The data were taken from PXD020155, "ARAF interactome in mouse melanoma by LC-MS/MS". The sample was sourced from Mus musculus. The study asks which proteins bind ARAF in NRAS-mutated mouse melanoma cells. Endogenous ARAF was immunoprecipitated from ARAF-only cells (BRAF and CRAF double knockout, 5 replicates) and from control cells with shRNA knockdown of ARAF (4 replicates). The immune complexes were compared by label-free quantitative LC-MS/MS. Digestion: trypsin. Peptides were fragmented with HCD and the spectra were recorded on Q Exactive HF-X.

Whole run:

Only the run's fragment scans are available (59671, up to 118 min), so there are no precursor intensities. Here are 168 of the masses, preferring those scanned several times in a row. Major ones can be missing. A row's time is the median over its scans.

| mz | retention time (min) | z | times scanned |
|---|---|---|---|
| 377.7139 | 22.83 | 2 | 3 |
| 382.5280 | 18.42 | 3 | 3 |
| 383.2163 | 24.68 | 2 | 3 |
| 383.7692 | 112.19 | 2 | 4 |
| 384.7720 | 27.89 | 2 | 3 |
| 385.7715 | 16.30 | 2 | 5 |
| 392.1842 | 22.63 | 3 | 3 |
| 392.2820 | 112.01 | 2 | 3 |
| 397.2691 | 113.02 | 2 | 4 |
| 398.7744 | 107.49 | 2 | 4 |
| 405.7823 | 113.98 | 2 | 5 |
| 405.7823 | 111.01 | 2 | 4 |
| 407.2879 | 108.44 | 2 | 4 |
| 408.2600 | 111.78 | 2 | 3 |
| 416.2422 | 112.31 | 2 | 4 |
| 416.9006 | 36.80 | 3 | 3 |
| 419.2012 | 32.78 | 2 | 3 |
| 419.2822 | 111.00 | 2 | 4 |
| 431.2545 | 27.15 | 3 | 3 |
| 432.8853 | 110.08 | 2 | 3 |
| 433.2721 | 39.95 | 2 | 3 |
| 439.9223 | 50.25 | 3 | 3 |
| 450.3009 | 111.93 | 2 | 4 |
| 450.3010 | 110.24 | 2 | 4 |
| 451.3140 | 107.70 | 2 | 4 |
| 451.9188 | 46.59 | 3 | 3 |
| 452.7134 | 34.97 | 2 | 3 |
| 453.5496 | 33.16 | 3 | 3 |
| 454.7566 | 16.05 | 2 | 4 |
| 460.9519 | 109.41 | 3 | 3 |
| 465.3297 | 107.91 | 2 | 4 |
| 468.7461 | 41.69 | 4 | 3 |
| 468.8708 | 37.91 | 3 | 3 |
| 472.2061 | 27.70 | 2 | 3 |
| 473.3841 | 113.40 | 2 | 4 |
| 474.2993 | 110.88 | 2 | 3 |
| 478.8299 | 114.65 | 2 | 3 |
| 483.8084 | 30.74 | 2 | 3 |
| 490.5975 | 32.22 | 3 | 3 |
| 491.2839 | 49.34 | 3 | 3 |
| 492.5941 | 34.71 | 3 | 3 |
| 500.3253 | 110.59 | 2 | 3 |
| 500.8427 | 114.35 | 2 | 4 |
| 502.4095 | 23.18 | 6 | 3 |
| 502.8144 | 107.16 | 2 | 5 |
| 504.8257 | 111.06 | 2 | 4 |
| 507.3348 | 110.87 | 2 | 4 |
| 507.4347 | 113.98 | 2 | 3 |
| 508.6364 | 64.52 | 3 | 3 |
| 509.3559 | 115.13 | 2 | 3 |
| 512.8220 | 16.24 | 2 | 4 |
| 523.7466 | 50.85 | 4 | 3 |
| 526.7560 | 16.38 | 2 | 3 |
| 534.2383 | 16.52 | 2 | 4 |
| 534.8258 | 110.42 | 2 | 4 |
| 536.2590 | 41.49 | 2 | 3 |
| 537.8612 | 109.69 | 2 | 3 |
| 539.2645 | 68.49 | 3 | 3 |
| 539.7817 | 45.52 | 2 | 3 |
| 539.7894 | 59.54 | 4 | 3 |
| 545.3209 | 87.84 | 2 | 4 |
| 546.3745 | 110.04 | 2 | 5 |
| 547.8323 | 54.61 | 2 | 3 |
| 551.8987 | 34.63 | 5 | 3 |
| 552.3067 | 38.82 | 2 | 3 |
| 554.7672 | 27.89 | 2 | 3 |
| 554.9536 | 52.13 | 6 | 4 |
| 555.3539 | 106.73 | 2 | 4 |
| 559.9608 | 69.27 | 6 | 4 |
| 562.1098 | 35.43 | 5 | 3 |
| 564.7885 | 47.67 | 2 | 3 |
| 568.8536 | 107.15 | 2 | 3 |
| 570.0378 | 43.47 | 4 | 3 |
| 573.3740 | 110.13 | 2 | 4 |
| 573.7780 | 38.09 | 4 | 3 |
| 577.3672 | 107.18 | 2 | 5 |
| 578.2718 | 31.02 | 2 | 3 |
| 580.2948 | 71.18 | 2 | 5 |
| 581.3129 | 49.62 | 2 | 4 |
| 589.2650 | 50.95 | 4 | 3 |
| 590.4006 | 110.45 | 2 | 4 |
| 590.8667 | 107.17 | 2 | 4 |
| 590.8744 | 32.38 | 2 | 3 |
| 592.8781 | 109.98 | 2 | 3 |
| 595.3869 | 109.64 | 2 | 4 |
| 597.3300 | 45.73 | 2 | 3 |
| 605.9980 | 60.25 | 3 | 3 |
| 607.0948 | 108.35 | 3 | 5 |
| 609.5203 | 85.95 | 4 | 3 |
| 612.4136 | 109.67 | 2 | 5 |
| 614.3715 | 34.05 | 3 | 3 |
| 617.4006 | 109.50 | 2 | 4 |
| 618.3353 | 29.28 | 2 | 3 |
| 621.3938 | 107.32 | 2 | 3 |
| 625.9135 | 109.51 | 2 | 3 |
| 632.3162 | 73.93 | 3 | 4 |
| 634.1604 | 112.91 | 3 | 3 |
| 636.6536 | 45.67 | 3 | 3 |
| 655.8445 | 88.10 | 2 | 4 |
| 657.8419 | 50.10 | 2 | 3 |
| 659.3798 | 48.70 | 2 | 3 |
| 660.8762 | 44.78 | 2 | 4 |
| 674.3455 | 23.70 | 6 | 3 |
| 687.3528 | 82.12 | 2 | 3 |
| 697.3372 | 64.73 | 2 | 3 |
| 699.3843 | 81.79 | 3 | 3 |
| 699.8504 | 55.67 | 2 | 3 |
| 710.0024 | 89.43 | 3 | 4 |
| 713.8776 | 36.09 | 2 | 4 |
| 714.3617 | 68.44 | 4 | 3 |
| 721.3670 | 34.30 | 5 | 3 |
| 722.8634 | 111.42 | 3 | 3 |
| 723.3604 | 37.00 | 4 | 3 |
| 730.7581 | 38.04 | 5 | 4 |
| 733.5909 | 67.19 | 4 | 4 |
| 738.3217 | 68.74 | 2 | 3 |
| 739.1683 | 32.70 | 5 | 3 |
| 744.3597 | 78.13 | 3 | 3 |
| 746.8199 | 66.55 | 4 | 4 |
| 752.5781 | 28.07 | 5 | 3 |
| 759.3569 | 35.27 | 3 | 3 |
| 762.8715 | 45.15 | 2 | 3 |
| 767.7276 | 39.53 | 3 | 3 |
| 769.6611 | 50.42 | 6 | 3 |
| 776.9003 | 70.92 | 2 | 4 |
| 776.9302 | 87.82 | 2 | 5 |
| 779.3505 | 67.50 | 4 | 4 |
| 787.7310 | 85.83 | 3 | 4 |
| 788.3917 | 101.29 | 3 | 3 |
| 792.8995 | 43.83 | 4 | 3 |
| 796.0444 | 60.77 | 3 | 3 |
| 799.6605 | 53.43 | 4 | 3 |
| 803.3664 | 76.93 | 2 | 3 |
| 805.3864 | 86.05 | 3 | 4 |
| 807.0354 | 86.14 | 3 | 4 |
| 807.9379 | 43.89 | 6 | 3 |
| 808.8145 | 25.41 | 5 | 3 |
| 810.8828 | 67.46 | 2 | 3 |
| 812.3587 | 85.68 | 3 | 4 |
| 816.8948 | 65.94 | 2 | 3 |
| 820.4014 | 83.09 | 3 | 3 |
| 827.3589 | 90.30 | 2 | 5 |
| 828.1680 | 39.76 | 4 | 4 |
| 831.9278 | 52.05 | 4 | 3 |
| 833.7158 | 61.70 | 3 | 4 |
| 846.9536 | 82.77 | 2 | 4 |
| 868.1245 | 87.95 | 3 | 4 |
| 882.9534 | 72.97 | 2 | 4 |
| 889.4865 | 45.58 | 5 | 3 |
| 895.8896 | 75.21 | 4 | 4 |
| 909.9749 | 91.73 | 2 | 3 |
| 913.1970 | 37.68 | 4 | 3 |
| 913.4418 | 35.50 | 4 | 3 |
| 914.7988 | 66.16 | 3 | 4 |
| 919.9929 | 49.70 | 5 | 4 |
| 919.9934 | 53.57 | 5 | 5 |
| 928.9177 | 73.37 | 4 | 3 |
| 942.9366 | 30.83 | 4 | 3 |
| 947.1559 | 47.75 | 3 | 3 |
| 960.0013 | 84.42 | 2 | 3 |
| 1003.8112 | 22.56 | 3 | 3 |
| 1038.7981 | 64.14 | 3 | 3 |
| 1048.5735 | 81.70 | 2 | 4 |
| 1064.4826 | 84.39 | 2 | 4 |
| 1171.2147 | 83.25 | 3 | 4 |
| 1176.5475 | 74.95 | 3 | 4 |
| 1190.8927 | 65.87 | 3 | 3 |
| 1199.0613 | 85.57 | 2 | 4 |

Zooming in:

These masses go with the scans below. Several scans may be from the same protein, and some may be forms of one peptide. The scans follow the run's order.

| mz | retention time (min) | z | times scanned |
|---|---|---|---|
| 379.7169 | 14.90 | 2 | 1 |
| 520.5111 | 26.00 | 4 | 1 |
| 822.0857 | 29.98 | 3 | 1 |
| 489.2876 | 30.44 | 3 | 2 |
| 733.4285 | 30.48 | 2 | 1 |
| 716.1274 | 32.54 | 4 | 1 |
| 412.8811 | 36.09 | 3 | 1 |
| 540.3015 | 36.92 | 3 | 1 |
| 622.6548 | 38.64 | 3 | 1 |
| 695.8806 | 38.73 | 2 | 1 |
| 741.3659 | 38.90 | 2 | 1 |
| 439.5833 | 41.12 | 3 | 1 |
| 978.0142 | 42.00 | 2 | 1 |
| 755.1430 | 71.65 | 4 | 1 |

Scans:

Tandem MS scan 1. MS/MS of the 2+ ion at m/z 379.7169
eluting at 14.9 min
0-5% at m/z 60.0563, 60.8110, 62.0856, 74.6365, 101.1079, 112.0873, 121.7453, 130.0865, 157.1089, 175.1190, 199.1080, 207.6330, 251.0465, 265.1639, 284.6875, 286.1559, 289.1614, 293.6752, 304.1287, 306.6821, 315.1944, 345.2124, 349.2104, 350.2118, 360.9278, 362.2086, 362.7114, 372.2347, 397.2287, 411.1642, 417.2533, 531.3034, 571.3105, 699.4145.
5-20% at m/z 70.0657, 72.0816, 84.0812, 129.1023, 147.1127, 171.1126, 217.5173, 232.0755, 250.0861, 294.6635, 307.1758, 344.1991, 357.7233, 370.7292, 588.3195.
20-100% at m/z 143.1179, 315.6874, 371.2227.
Assignments:
| m/z | ion |
|---|---|
| 175.1190 | y1 |
| 289.1614 | y2 |
| 417.2533 | y3 |
| 531.3034 | y4 |
| 588.3195 | y5 |
| 294.6635 | y5++ |
| 344.1991 | y6++ |
| 171.1126 | b2 |
| 157.1089 | y1-H2O |
| 143.1179 | a2 |
| 72.0816 | imm(V) |
| 84.0812 | imm(K-NH3) |
| 101.1079 | imm(K) |
| 112.0873 | imm(R-NH3) |
Peptide: AVGNKNR
ID confidence: 0.99

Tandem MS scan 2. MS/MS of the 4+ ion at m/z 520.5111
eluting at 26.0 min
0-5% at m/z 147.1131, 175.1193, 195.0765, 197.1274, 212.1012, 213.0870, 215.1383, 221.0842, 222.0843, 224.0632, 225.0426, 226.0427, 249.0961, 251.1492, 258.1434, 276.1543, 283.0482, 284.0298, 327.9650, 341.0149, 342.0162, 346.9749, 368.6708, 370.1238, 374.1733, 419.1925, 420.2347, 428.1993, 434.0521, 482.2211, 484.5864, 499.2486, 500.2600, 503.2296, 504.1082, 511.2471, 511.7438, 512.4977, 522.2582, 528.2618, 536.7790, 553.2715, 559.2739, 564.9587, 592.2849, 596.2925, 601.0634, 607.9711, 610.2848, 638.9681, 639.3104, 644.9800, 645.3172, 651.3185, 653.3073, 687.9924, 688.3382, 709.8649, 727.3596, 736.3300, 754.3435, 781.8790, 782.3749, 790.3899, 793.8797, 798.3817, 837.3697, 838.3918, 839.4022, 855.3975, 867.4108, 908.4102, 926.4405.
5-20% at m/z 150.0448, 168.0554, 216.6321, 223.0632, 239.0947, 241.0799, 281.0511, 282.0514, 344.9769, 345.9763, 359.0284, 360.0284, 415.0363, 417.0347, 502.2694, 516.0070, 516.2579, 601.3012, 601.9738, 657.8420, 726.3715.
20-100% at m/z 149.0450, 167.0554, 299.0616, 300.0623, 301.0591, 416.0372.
Assignments:
| m/z | ion |
|---|---|
| 147.1131 | y1 |
| 276.1543 | y2 |
| 536.7790 | y8++ |
| 601.3012 | y9++ |
| 657.8420 | y10++ |
| 726.3715 | y11++ |
| 484.5864 | y11+++ |
| 790.3899 | y12++ |
| 564.9587 | y13+++ |
| 607.9711 | y14+++ |
| 559.2739 | b13+++ |
| 601.9738 | b14+++ |
| 644.9800 | b15+++ |
| 258.1434 | y2-H2O |
| 528.2618 | y8-NH3++ |
| 592.2849 | y9-H2O++ |
| 781.8790 | y12-NH3++ |
| 241.0799 | b2-NH3 |
| 370.1238 | b3-NH3 |
| 482.2211 | b4-H2O |
| 610.2848 | b5-H2O |
| 374.1733 | b6-H2O++ |
| 516.0070 | prec-H2O++++ |
| 516.2579 | prec-NH3++++ |
| 645.3172 | b15+++ isotope |
| 782.3749 | y12-NH3++ isotope |
Peptide: QEELQHLEQQRQQQEK
ID confidence: 0.99

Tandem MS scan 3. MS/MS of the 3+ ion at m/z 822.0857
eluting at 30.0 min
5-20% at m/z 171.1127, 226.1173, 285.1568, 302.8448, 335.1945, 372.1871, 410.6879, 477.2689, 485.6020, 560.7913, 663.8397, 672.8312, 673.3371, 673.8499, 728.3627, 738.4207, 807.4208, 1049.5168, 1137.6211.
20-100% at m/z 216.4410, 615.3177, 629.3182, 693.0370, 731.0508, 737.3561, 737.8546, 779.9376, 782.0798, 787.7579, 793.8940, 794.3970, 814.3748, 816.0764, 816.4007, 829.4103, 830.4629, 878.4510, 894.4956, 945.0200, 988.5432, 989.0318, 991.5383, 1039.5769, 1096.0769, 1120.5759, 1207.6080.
Assignments:
| m/z | ion |
|---|---|
| 335.1945 | y3 |
| 477.2689 | y5 |
| 807.4208 | y8 |
| 878.4510 | y9 |
| 991.5383 | y10 |
| 1207.6080 | y12 |
| 1049.5168 | b9 |
| 1120.5759 | b10 |
| 560.7913 | b10++ |
| 629.3182 | b11++ |
| 672.8312 | b12++ |
| 737.3561 | b13++ |
| 793.8940 | b14++ |
| 829.4103 | b15++ |
| 663.8397 | b12-H2O++ |
| 728.3627 | b13-H2O++ |
| 816.0764 | prec-H2O+++ |
| 816.4007 | prec-NH3+++ |
| 372.1871 | internal TQAA |
| 673.3371 | b12++ isotope |
| 737.8546 | b13++ isotope |
| 794.3970 | b14++ isotope |
Peptide: LEEEHRAALAHSEIATTQAASTK
ID confidence: 0.90

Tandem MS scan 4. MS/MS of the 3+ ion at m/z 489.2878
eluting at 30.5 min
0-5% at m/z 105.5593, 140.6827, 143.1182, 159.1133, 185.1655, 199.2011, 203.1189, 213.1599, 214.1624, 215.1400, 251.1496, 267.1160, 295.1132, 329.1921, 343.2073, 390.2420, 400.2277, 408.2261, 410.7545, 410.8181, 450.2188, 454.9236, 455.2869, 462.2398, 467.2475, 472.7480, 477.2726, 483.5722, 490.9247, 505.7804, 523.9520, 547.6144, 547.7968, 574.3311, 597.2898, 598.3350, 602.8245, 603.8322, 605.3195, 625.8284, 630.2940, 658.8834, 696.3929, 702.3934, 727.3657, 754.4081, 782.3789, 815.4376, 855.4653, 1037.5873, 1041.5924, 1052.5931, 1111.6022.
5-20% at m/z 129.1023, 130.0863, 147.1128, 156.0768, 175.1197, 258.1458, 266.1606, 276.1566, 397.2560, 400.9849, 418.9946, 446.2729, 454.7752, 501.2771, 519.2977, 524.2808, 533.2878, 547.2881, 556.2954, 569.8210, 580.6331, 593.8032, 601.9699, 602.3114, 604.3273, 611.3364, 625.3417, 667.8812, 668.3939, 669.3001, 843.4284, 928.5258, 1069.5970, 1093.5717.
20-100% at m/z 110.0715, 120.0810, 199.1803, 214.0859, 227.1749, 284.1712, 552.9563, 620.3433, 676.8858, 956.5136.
Assignments:
| m/z | ion |
|---|---|
| 147.1128 | y1 |
| 284.1712 | y2 |
| 397.2560 | y3 |
| 454.7752 | y8++ |
| 1037.5873 | y9 |
| 519.2977 | y9++ |
| 569.8210 | y10++ |
| 620.3433 | y11++ |
| 676.8858 | y12++ |
| 227.1749 | b2 |
| 956.5136 | b9 |
| 1069.5970 | b10 |
| 129.1023 | y1-H2O |
| 130.0863 | y1-NH3 |
| 266.1606 | y2-H2O |
| 611.3364 | y11-H2O++ |
| 667.8812 | y12-H2O++ |
| 754.4081 | b7-NH3 |
| 199.1803 | a2 |
| 928.5258 | a9 |
| 215.1400 | internal LT |
| 251.1496 | internal IH |
| 110.0715 | imm(H) |
Peptide: ILTTEGRNALIHK
ID confidence: 0.99

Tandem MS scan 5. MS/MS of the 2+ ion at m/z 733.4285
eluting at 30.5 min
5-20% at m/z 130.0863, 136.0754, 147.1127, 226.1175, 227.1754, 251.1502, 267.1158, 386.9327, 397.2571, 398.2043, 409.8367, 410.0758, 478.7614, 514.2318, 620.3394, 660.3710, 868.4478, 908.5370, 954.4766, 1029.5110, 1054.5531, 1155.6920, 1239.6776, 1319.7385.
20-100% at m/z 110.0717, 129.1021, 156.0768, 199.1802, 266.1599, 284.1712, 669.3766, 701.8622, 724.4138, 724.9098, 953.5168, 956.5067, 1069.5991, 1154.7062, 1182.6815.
Same neutral mass as scan 4, in a different charge state and at about the same time. The peaks in common include scan 4's b2, b9, b10, y1, y2, y3 and y11++.
Assignments:
| m/z | ion |
|---|---|
| 147.1127 | y1 |
| 284.1712 | y2 |
| 397.2571 | y3 |
| 908.5370 | y8 |
| 1239.6776 | y11 |
| 620.3394 | y11++ |
| 227.1754 | b2 |
| 956.5067 | b9 |
| 478.7614 | b9++ |
| 1069.5991 | b10 |
| 1182.6815 | b11 |
| 1319.7385 | b12 |
| 660.3710 | b12++ |
| 129.1021 | y1-H2O |
| 130.0863 | y1-NH3 |
| 266.1599 | y2-H2O |
| 868.4478 | b8-NH3 |
| 199.1802 | a2 |
| 724.4138 | prec-H2O++ |
| 724.9098 | prec-NH3++ |
| 251.1502 | internal IH |
| 110.0717 | imm(H) |
Peptide: ILTTEGRNALIHK
ID confidence: 0.99

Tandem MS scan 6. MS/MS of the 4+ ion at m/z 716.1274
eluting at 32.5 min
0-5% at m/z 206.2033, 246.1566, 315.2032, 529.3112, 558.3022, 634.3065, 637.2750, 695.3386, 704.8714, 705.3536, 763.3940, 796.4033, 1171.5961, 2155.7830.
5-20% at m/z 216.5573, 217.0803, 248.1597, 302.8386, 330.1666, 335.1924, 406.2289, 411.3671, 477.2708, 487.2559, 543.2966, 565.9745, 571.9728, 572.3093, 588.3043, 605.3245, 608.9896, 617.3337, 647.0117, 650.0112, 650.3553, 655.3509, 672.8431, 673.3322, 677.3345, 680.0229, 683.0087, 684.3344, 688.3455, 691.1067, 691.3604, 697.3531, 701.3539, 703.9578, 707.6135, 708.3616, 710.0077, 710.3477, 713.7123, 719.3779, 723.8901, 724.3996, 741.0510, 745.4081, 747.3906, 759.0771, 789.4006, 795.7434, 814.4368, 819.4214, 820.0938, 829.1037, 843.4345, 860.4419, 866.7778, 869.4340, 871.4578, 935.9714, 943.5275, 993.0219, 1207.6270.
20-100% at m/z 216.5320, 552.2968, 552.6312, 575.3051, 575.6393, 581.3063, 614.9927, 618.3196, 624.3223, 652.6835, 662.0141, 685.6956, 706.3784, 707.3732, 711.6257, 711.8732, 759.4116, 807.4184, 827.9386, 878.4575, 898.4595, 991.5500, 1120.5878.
Relative to scan 3, this peptide measures about 397.25 Da heavier. Recurring here: that scan's y3, y5, y8, y9, y10 and y12. Moved by the same mass, divided by the ion's charge: scan 3's b10++ to 759.4116 (b13++ here), b11++ to 827.9386 (b14++ here), b12++ to 871.4578 (b15++ here), b13++ to 935.9714 (b16++ here).
Assignments:
| m/z | ion |
|---|---|
| 248.1597 | y2 |
| 335.1924 | y3 |
| 406.2289 | y4 |
| 477.2708 | y5 |
| 605.3245 | y6 |
| 706.3784 | y7 |
| 807.4184 | y8 |
| 878.4575 | y9 |
| 991.5500 | y10 |
| 1120.5878 | y11 |
| 1207.6270 | y12 |
| 672.8431 | y13++ |
| 708.3616 | y14++ |
| 655.3509 | y19+++ |
| 898.4595 | b7 |
| 723.8901 | b12++ |
| 759.4116 | b13++ |
| 827.9386 | b14++ |
| 552.2968 | b14+++ |
| 871.4578 | b15++ |
| 581.3063 | b15+++ |
| 935.9714 | b16++ |
| 624.3223 | b16+++ |
| 662.0141 | b17+++ |
| 685.6956 | b18+++ |
| 719.3779 | b19+++ |
| 795.7434 | b21+++ |
| 819.4214 | b22+++ |
| 588.3043 | y6-NH3 |
| 789.4006 | y8-H2O |
| 860.4419 | y9-H2O |
| 711.6257 | prec-H2O++++ |
| 711.8732 | prec-NH3++++ |
| 217.0803 | internal SE |
| 330.1666 | internal SEI |
| 552.6312 | b14+++ isotope |
Peptide: LQRLEEEHRAALAHSEIATTQAASTK
ID confidence: 0.99

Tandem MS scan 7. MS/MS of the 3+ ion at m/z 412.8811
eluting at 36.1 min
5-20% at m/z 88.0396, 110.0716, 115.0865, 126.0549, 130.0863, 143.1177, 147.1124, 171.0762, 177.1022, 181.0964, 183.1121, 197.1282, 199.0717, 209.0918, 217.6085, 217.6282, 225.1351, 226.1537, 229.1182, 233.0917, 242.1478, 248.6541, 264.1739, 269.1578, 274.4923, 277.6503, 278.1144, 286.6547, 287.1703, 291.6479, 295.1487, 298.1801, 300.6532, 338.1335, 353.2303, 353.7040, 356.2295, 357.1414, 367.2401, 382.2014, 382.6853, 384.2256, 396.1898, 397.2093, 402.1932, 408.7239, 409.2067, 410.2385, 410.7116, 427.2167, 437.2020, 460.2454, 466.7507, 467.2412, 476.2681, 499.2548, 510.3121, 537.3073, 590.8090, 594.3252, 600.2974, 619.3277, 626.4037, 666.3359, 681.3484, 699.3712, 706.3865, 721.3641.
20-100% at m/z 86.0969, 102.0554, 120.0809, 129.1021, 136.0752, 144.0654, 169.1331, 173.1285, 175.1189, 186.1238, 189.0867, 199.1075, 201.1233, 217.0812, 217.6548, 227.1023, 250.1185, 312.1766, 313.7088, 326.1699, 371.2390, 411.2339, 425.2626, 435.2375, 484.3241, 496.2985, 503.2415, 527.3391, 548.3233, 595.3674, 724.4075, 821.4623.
Assignments:
| m/z | ion |
|---|---|
| 147.1124 | y1 |
| 537.3073 | y4 |
| 269.1578 | y4++ |
| 666.3359 | y5 |
| 382.2014 | y6++ |
| 410.7116 | y7++ |
| 460.2454 | y8++ |
| 129.1021 | y1-H2O |
| 130.0863 | y1-NH3 |
| 410.2385 | b5-CH4SO |
| 86.0969 | imm(L/I) |
| 88.0396 | imm(D) |
| 102.0554 | imm(E) |
| 120.0809 | imm(F) |
Peptide: M[Oxidation]GIVGPEFKDK
ID confidence: 0.90

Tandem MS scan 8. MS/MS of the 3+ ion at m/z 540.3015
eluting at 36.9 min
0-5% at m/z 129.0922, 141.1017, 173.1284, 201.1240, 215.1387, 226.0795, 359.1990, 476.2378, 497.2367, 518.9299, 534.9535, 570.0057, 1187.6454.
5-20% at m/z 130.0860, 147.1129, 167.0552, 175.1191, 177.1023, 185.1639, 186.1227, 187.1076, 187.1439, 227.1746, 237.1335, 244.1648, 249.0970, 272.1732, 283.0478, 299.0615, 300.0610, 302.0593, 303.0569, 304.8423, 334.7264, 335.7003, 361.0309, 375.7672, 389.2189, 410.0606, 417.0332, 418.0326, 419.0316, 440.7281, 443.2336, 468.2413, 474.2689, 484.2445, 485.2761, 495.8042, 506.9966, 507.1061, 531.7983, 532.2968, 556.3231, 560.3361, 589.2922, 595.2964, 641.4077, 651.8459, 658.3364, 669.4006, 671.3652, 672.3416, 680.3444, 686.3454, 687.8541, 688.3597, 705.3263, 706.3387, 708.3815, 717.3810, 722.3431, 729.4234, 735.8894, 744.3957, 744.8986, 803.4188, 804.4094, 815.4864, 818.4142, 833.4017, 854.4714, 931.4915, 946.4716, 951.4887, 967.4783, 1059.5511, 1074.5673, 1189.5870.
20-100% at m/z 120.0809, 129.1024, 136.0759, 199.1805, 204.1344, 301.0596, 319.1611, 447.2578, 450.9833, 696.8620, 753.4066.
Assignments:
| m/z | ion |
|---|---|
| 147.1129 | y1 |
| 204.1344 | y2 |
| 319.1611 | y3 |
| 447.2578 | y4 |
| 560.3361 | y5 |
| 803.4188 | y7 |
| 696.8620 | y12++ |
| 753.4066 | y13++ |
| 227.1746 | b2 |
| 669.4006 | b6 |
| 931.4915 | b8 |
| 1059.5511 | b9 |
| 708.3815 | b12++ |
| 129.1024 | y1-H2O |
| 130.0860 | y1-NH3 |
| 186.1227 | y2-H2O |
| 187.1076 | y2-NH3 |
| 671.3652 | y6-NH3 |
| 335.7003 | y6-H2O++ |
| 687.8541 | y12-H2O++ |
| 688.3597 | y12-NH3++ |
| 744.3957 | y13-H2O++ |
| 744.8986 | y13-NH3++ |
| 199.1805 | a2 |
| 641.4077 | a6 |
| 173.1284 | internal LS-CO |
| 201.1240 | internal LS |
| 443.2336 | internal SRAQ |
| 120.0809 | imm(F) |
Peptide: ILSRAQFDQLKDGK
ID confidence: 0.99

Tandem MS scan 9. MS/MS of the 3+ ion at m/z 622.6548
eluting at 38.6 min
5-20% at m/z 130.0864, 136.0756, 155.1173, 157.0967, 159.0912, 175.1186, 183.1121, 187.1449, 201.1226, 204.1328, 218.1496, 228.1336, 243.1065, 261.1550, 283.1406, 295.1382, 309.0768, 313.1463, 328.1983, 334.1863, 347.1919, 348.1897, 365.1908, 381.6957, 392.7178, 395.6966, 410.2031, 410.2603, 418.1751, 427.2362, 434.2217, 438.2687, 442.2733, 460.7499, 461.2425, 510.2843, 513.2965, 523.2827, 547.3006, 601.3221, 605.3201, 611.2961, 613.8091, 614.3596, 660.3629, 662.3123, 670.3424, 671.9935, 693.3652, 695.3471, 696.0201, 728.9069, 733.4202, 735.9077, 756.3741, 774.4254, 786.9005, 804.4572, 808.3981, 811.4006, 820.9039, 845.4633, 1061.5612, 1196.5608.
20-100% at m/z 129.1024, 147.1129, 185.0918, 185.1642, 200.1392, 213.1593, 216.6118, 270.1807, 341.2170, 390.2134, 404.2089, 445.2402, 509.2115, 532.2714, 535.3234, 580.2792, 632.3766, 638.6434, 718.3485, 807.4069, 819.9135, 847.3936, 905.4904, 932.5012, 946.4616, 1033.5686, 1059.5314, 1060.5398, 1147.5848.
Assignments:
| m/z | ion |
|---|---|
| 147.1129 | y1 |
| 204.1328 | y2 |
| 261.1550 | y3 |
| 348.1897 | y4 |
| 445.2402 | y5 |
| 532.2714 | y6 |
| 718.3485 | y7 |
| 847.3936 | y8 |
| 946.4616 | y9 |
| 819.9135 | y15++ |
| 228.1336 | b2 |
| 670.3424 | b6 |
| 807.4069 | b7 |
| 404.2089 | b7++ |
| 460.7499 | b8++ |
| 510.2843 | b9++ |
| 129.1024 | y1-H2O |
| 130.0864 | y1-NH3 |
| 811.4006 | y15-NH3++ |
| 395.6966 | b7-NH3++ |
| 200.1392 | a2 |
| 159.0912 | imm(W) |
Peptide: NIKENAHIVEWSPSGGK
ID confidence: 0.99
Probable second peptide in the scan: LVGATATPPPPPK/2 at m/z 623.36, with b2 213.1593, b3 270.1807, b4 341.2170, y4 438.2687, y5 535.3234, y6 632.3766, y7 733.4202, y8 804.4572, y11 1033.5686

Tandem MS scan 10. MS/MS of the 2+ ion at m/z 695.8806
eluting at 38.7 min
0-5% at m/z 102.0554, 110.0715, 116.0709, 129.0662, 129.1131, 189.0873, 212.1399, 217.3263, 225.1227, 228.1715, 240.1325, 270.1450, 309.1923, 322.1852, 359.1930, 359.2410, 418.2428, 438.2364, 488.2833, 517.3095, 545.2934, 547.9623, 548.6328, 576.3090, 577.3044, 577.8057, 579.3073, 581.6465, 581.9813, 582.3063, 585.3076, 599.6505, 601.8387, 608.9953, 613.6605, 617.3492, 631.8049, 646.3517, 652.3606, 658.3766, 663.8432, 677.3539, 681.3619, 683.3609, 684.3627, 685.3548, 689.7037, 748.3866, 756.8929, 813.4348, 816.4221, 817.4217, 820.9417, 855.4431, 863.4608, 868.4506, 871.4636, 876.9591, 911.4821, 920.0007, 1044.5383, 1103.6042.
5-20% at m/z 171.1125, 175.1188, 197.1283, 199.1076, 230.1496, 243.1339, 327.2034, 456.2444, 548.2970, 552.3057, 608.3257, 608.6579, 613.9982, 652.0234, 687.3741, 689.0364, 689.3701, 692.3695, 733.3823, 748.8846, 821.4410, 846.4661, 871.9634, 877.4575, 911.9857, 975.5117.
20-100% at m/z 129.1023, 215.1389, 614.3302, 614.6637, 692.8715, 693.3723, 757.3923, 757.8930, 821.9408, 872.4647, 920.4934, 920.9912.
Assignments:
| m/z | ion |
|---|---|
| 175.1188 | y1 |
| 418.2428 | y4 |
| 517.3095 | y5 |
| 646.3517 | y6 |
| 733.3823 | y7 |
| 846.4661 | y8 |
| 975.5117 | y9 |
| 1103.6042 | y10 |
| 552.3057 | y10++ |
| 601.8387 | y11++ |
| 189.0873 | b2 |
| 545.2934 | b5 |
| 658.3766 | b6 |
| 270.1450 | b3-H2O |
| 687.3741 | prec-NH3++ |
| 102.0554 | imm(E) |
| 129.1131 | imm(R) |
Peptide: TSVKELSEVGSVR
ID confidence: 0.90

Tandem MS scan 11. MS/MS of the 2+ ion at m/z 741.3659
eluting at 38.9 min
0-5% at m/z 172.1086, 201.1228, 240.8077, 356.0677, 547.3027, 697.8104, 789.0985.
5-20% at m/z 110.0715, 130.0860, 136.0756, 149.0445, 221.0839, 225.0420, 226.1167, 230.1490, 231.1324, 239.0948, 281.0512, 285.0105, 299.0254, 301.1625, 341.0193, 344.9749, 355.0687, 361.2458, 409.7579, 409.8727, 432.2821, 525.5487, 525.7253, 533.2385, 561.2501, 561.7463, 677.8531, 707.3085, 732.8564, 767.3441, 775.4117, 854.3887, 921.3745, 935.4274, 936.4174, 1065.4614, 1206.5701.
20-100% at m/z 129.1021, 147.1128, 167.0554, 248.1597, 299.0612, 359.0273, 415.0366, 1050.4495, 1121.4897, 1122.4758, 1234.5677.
Assignments:
| m/z | ion |
|---|---|
| 147.1128 | y1 |
| 248.1597 | y2 |
| 361.2458 | y3 |
| 432.2821 | y4 |
| 547.3027 | y5 |
| 775.4117 | y7 |
| 301.1625 | b3 |
| 707.3085 | b6 |
| 935.4274 | b8 |
| 1050.4495 | b9 |
| 525.7253 | b9++ |
| 1121.4897 | b10 |
| 561.2501 | b10++ |
| 1234.5677 | b11 |
| 129.1021 | y1-H2O |
| 130.0860 | y1-NH3 |
| 230.1490 | y2-H2O |
| 231.1324 | y2-NH3 |
| 1206.5701 | a11 |
| 732.8564 | prec-NH3++ |
| 136.0756 | imm(Y) |
| 561.7463 | b10++ isotope |
Peptide: SGRQYDIDDAITK
ID confidence: 0.99

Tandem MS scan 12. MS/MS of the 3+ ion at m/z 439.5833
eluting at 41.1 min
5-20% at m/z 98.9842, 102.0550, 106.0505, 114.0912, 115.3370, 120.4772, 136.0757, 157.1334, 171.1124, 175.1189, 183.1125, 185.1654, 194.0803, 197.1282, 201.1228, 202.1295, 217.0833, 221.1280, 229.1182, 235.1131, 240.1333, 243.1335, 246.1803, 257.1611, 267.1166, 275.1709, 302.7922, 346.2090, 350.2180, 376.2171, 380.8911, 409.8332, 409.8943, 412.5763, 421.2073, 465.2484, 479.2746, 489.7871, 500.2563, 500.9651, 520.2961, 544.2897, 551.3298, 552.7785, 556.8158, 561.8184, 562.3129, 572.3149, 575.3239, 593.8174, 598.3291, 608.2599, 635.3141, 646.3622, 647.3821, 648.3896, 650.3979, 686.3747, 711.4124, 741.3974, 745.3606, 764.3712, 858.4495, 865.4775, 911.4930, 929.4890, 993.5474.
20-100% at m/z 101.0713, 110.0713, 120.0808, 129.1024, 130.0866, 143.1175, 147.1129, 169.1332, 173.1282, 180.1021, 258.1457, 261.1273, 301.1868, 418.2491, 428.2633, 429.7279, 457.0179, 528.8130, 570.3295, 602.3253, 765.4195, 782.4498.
Assignments:
| m/z | ion |
|---|---|
| 147.1129 | y1 |
| 275.1709 | y2 |
| 346.2090 | y3 |
| 479.2746 | y8++ |
| 528.8130 | y9++ |
| 602.3253 | y10++ |
| 261.1273 | b2 |
| 858.4495 | b7 |
| 429.7279 | b7++ |
| 129.1024 | y1-H2O |
| 130.0866 | y1-NH3 |
| 257.1611 | y2-H2O |
| 258.1457 | y2-NH3 |
| 520.2961 | y9-NH3++ |
| 570.3295 | y10-CH4SO++ |
| 593.8174 | y10-NH3++ |
| 197.1282 | b2-CH4SO |
| 418.2491 | prec-CH4SO+++ |
| 101.0713 | imm(Q) |
Peptide: IM[Oxidation]VDRINLAQK
ID confidence: 0.99

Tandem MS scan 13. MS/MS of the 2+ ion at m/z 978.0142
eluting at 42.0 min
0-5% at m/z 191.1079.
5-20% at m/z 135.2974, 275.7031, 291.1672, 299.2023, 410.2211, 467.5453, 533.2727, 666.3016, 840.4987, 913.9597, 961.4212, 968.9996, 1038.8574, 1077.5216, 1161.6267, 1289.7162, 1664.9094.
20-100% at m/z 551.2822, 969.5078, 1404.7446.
Assignments:
| m/z | ion |
|---|---|
| 291.1672 | y3 |
| 551.2822 | y5 |
| 666.3016 | y6 |
| 840.4987 | b8 |
| 1161.6267 | b11 |
| 1289.7162 | b12 |
| 1404.7446 | b13 |
| 533.2727 | y5-H2O |
| 968.9996 | prec-H2O++ |
| 969.5078 | prec-NH3++ |
Peptide: LLSAERAVTGYKDPYSGK
ID confidence: 0.90

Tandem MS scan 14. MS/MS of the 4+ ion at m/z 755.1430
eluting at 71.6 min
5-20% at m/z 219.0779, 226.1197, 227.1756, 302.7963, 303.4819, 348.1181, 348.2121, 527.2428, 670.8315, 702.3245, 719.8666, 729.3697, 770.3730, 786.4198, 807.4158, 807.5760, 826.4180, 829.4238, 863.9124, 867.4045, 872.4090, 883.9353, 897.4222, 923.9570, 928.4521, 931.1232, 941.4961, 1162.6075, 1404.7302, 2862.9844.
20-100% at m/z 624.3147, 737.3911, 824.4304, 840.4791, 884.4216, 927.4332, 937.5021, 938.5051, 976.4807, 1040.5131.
Assignments:
| m/z | ion |
|---|---|
| 624.3147 | y5 |
| 737.3911 | y6 |
| 824.4304 | y7 |
| 937.5021 | y8 |
| 928.4521 | y16++ |
| 227.1756 | b2 |
| 840.4791 | b8 |
| 1404.7302 | b13 |
| 976.4807 | b18++ |
| 1040.5131 | b19++ |
| 807.4158 | y7-NH3 |
| 938.5051 | y8 isotope |
Peptide: LLSAERAVTGYKDPYTGEQISLFQAMK picked at isotope +1
ID confidence: 0.90

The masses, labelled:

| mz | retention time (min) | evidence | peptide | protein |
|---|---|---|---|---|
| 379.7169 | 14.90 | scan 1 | AVGNKNR | Dhx9 |
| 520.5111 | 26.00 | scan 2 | QEELQHLEQQRQQQEK | Plec |
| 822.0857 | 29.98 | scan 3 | LEEEHRAALAHSEIATTQAASTK | Plec |
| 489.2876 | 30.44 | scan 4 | ILTTEGRNALIHK | Dhx9 |
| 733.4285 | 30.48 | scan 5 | ILTTEGRNALIHK | Dhx9 |
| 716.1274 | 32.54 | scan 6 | LQRLEEEHRAALAHSEIATTQAASTK | Plec |
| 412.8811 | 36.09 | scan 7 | M[Oxidation]GIVGPEFKDK | Plec |
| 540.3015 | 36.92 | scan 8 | ILSRAQFDQLKDGK | Plec |
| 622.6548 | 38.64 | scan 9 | NIKENAHIVEWSPSGGK | Pak1ip1 |
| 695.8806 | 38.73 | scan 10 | TSVKELSEVGSVR | Plec |
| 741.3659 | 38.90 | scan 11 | SGRQYDIDDAITK | Plec |
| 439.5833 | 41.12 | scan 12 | IM[Oxidation]VDRINLAQK | Plec |
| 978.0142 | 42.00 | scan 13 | LLSAERAVTGYKDPYSGK | Plec |
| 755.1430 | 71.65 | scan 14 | LLSAERAVTGYKDPYTGEQISLFQAMK picked at isotope +1 | Plec |

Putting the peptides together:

- Scans 1, 4 and 5: 2 peptides of ATP-dependent RNA helicase A (Dhx9, O70133). These scans cover residues 25-31 and 1014-1026 of its 1380 residues.
- Scans 2, 3, 6, 7, 8, 10, 11, 12, 13 and 14: 10 peptides of Plectin (Plec, Q9QXS1). These scans cover residues 2715-2730, 2743-2768, 2911-2937, 3466-3492, 4137-4165, 4343-4355 and 4488-4498 of its 4691 residues.